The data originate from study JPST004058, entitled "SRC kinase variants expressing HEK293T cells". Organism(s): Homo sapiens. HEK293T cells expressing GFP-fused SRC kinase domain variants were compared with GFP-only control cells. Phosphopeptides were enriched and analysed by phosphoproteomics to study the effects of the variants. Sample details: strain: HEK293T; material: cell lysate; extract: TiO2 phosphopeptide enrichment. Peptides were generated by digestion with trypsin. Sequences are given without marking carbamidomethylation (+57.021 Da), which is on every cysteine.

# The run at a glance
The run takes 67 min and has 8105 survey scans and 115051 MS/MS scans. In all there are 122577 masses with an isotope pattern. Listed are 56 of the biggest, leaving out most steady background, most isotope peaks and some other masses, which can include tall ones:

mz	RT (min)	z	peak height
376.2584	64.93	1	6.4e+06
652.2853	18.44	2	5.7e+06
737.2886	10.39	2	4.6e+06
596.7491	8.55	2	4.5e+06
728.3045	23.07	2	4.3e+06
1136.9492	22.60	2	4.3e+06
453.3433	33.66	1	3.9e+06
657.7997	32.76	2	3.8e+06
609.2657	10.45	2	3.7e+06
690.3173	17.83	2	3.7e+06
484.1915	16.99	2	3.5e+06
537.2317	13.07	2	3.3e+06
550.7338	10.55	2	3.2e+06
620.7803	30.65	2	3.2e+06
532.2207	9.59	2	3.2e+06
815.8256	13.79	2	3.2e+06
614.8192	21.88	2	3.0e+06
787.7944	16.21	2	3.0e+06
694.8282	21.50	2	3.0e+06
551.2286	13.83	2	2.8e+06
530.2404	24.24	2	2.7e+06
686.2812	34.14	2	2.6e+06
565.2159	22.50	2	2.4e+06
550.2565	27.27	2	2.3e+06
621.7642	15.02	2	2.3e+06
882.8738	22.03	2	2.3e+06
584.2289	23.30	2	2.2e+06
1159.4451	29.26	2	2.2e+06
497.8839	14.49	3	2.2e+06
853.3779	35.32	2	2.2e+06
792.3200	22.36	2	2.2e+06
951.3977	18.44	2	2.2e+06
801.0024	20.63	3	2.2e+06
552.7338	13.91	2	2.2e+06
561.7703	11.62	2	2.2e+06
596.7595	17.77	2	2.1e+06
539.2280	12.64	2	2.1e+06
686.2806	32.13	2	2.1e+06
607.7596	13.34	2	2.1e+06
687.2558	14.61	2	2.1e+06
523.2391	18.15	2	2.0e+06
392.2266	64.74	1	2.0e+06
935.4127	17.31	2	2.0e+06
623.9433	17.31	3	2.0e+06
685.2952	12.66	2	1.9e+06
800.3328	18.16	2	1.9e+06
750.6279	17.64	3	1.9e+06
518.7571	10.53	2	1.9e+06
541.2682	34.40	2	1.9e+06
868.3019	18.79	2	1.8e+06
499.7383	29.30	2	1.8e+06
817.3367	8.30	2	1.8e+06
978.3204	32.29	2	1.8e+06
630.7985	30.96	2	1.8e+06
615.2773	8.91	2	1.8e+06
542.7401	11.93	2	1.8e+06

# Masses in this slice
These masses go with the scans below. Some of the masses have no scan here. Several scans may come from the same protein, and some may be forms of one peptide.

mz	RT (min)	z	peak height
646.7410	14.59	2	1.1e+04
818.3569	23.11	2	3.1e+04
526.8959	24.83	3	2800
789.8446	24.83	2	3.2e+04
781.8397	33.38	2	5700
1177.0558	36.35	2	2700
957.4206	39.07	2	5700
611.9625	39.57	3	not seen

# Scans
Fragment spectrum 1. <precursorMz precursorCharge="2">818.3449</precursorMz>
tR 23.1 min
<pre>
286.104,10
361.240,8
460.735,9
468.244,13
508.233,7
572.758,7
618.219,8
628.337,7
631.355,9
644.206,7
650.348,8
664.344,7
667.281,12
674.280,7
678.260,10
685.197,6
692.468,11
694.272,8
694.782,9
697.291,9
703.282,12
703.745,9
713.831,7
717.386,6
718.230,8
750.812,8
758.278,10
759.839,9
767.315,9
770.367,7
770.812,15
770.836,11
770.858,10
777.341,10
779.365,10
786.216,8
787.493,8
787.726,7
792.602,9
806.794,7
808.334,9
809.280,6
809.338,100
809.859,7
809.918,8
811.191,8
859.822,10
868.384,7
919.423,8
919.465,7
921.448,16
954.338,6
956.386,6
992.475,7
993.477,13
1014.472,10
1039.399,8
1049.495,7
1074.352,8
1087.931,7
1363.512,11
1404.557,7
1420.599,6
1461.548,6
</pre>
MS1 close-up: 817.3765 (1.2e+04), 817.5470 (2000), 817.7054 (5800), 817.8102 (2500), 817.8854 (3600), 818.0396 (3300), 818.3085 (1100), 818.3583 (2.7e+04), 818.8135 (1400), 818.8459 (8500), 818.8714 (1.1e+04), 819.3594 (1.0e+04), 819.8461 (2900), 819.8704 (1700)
Candidate: EY(+79.97)RDAQEFGADVR
Match confidence: 0.90
Other contenders: none in contention
From: Bromodomain-containing protein 4 (BRD4, O60885)
Assigned peaks: 644.206 -> b4, 664.344 -> y6, 809.338 -> precursor-H2O^2+, 921.448 -> y8, 954.338 -> b7-H2O, 992.475 -> y9, 1461.548 -> b12

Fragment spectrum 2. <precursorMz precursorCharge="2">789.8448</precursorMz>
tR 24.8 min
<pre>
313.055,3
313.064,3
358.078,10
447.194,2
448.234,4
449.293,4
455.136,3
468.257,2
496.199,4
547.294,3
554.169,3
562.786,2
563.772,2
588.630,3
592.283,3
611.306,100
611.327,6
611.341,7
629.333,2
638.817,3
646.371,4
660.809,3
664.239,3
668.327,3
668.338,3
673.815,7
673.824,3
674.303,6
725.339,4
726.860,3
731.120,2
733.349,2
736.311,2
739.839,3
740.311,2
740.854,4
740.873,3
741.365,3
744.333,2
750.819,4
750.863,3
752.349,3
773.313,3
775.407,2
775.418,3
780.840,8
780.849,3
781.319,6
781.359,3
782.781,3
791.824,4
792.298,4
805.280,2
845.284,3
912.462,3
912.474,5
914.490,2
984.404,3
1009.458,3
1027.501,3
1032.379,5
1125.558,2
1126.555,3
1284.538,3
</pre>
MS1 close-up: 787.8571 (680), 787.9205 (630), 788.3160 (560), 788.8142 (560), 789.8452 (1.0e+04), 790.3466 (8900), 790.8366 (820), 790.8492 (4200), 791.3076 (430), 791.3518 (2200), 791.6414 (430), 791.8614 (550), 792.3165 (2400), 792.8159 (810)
Candidate: Y(+79.97)NPPDHEVVAMAR
Match confidence: 0.99
Other contenders: none in contention
From: Bromodomain-containing protein 4 (BRD4, O60885) (or a close relative)
Assigned peaks: 358.078 -> b2, 448.234 -> y4, 455.136 -> b3, 547.294 -> y5, 562.786 -> y10^2+, 611.306 -> y11^2+, 629.333 -> y6-NH3, 646.371 -> y6, 668.327 -> y12^2+, 740.854 -> precursor-H3PO4^2+, 775.418 -> y7, 780.840 -> precursor-H2O^2+, 781.319 -> precursor-NH3^2+, 912.474 -> y8, 1027.501 -> y9, 1032.379 -> b8

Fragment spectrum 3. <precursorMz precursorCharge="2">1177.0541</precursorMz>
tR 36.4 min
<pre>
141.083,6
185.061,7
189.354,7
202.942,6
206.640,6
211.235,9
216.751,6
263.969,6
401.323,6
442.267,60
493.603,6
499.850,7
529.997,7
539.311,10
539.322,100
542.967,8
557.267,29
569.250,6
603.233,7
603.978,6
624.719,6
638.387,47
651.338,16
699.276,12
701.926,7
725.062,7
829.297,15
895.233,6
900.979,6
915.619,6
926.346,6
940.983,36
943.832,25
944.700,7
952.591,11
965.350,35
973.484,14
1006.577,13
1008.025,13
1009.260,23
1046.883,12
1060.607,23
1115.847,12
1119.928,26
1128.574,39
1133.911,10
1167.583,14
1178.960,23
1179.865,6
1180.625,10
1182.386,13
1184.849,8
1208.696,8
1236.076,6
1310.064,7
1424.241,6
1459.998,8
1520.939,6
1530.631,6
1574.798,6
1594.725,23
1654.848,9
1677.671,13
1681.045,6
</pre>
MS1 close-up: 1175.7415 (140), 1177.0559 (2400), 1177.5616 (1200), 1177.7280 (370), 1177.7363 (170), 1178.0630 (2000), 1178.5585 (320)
Candidate: MPDEPEEPVVAVSS(+79.97)PAVPPPTK
Match confidence: 0.85
Other contenders: none of these 0.15
From: Bromodomain-containing protein 4 (BRD4, O60885)
Assigned peaks: 442.267 -> y4, 539.322 -> y5, 638.387 -> y6, 651.338 -> internal-PEEPVV, 699.276 -> b6, 940.983 -> y18^2+, 973.484 -> y9, 1654.848 -> y16

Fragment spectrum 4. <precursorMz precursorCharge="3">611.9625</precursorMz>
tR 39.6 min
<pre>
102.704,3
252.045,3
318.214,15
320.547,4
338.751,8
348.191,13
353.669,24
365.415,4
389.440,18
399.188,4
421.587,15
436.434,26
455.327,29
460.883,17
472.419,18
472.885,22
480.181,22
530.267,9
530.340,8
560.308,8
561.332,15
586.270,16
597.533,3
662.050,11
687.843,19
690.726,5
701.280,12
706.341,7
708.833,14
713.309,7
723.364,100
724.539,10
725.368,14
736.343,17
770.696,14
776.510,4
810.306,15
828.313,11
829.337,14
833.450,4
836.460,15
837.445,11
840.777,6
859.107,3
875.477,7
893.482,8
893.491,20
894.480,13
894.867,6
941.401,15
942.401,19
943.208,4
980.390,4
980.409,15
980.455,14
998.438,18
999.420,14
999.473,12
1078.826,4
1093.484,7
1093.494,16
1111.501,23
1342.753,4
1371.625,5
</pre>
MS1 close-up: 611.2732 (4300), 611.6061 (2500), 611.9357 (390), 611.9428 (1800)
Candidate: EDSHPFDLGLYNEAVK
Match confidence: 0.90
Other contenders: none in contention
From: Replication protein A 14 kDa subunit (RPA3, P35244)
Assigned peaks: 353.669 -> y6-NH3^2+, 530.267 -> internal-PFDLG, 560.308 -> y5, 706.341 -> y6-NH3, 723.364 -> y6, 810.306 -> b7-H2O, 828.313 -> b7, 836.460 -> y7, 875.477 -> y8-H2O, 893.482 -> y8, 941.401 -> b8, 980.409 -> b9-H2O, 998.438 -> b9, 1093.494 -> b10-H2O, 1111.501 -> b10

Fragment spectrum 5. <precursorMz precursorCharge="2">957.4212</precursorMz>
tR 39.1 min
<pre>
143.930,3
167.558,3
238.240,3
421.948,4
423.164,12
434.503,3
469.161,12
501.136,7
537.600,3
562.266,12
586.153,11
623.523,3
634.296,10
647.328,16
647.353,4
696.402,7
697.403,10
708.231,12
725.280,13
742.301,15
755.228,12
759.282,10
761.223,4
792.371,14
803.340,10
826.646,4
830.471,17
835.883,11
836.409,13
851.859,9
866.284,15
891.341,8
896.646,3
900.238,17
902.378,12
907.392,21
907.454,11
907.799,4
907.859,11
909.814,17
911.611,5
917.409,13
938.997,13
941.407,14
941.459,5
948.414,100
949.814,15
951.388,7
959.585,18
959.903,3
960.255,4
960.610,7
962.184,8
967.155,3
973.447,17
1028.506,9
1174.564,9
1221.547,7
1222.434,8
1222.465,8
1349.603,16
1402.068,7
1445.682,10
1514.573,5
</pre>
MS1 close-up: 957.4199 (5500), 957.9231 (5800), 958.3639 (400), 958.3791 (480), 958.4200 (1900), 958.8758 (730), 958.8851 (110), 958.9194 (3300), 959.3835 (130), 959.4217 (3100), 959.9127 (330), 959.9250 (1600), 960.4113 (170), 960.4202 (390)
Compared with scan 4, the neutral mass is about 79.96 Da heavier. Shared peaks include scan 4's b8. Moved by the same mass: that scan's y6 to 803.340, y8 to 973.447.
Candidate: EDSHPFDLGLY(+79.97)NEAVK
Match confidence: 0.60
Other contenders: none of these 0.40
From: Replication protein A 14 kDa subunit (RPA3, P35244), if the peptide is right
Assigned peaks: 803.340 -> y6, 941.407 -> b8, 948.414 -> precursor-H2O^2+, 973.447 -> y8, 1445.682 -> y12

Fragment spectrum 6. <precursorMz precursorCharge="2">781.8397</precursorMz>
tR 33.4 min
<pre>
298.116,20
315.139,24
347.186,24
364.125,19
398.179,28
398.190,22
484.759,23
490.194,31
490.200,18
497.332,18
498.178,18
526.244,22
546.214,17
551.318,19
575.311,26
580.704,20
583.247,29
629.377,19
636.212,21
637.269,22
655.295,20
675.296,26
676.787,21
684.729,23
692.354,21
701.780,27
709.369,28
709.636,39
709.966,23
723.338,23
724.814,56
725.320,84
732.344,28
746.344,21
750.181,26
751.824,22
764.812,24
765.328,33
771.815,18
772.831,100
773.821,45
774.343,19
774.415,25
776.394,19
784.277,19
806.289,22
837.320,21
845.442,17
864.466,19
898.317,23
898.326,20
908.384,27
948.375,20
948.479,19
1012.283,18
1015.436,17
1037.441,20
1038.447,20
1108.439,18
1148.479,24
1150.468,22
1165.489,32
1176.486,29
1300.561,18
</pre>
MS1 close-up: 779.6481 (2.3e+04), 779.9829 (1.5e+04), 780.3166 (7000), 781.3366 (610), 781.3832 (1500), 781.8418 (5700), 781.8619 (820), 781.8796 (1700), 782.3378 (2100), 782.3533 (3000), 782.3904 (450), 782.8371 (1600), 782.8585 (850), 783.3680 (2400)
Candidate: NPWQEY(+79.97)NYLQK
Match confidence: 0.95
Other contenders: none in contention
From: Conserved oligomeric Golgi complex subunit 7 (COG7, P83436)
Assigned peaks: 398.179 -> b3, 526.244 -> b4, 551.318 -> y4, 583.247 -> y8^2+, 637.269 -> b5-H2O, 655.295 -> b5, 724.814 -> y10^2+, 725.320 -> y10^2+ isotope, 772.831 -> precursor-H2O^2+, 898.317 -> b6, 908.384 -> y6, 1037.441 -> y7, 1038.447 -> y7 isotope, 1148.479 -> y8-NH3, 1165.489 -> y8

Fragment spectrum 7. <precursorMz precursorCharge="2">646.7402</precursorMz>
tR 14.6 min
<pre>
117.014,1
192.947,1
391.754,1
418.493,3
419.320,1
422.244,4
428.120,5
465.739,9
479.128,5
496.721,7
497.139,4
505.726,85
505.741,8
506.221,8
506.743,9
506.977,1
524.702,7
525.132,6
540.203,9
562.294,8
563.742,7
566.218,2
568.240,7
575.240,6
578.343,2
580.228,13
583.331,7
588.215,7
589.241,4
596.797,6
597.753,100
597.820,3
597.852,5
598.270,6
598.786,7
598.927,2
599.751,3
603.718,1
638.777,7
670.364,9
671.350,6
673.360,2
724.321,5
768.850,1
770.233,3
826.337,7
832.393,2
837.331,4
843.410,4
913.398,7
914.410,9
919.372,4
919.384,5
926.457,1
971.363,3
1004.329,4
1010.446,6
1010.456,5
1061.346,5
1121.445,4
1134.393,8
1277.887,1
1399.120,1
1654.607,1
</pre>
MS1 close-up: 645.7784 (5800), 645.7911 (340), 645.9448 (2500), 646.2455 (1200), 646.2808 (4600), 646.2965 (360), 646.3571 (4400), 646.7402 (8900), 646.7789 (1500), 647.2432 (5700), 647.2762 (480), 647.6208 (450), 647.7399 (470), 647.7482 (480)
Candidate: S(+79.97)DPY(+79.97)STGHLR
Match confidence: 0.99
Other contenders: none in contention
From: Bromodomain-containing protein 4 (BRD4, O60885)
Assigned peaks: 428.120 -> internal-PY(+79.97)S, 496.721 -> y8-H2O^2+, 505.726 -> y8^2+, 583.331 -> y5, 597.753 -> precursor-H3PO4^2+, 670.364 -> y6, 770.233 -> b7-H3PO4, 913.398 -> y7, 1010.446 -> y8

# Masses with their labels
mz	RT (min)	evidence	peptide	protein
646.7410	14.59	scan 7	S(+79.97)DPY(+79.97)STGHLR	BRD4
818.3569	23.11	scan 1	EY(+79.97)RDAQEFGADVR	BRD4
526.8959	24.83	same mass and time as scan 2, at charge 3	Y(+79.97)NPPDHEVVAMAR	BRD4 (or a close relative)
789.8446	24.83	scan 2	Y(+79.97)NPPDHEVVAMAR	BRD4 (or a close relative)
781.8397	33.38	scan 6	NPWQEY(+79.97)NYLQK	COG7
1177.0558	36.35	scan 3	MPDEPEEPVVAVSS(+79.97)PAVPPPTK	BRD4
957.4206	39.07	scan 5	EDSHPFDLGLY(+79.97)NEAVK (uncertain)	RPA3, if the peptide is right
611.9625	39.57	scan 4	EDSHPFDLGLYNEAVK	RPA3

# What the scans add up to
- Scans 1, 2, 3 and 7: 4 peptides of Bromodomain-containing protein 4 (BRD4, O60885). These scans cover residues 411-423, 432-444, 457-478 and 1051-1060 of its 1362 residues. 1 of the peptides could also come from a close relative.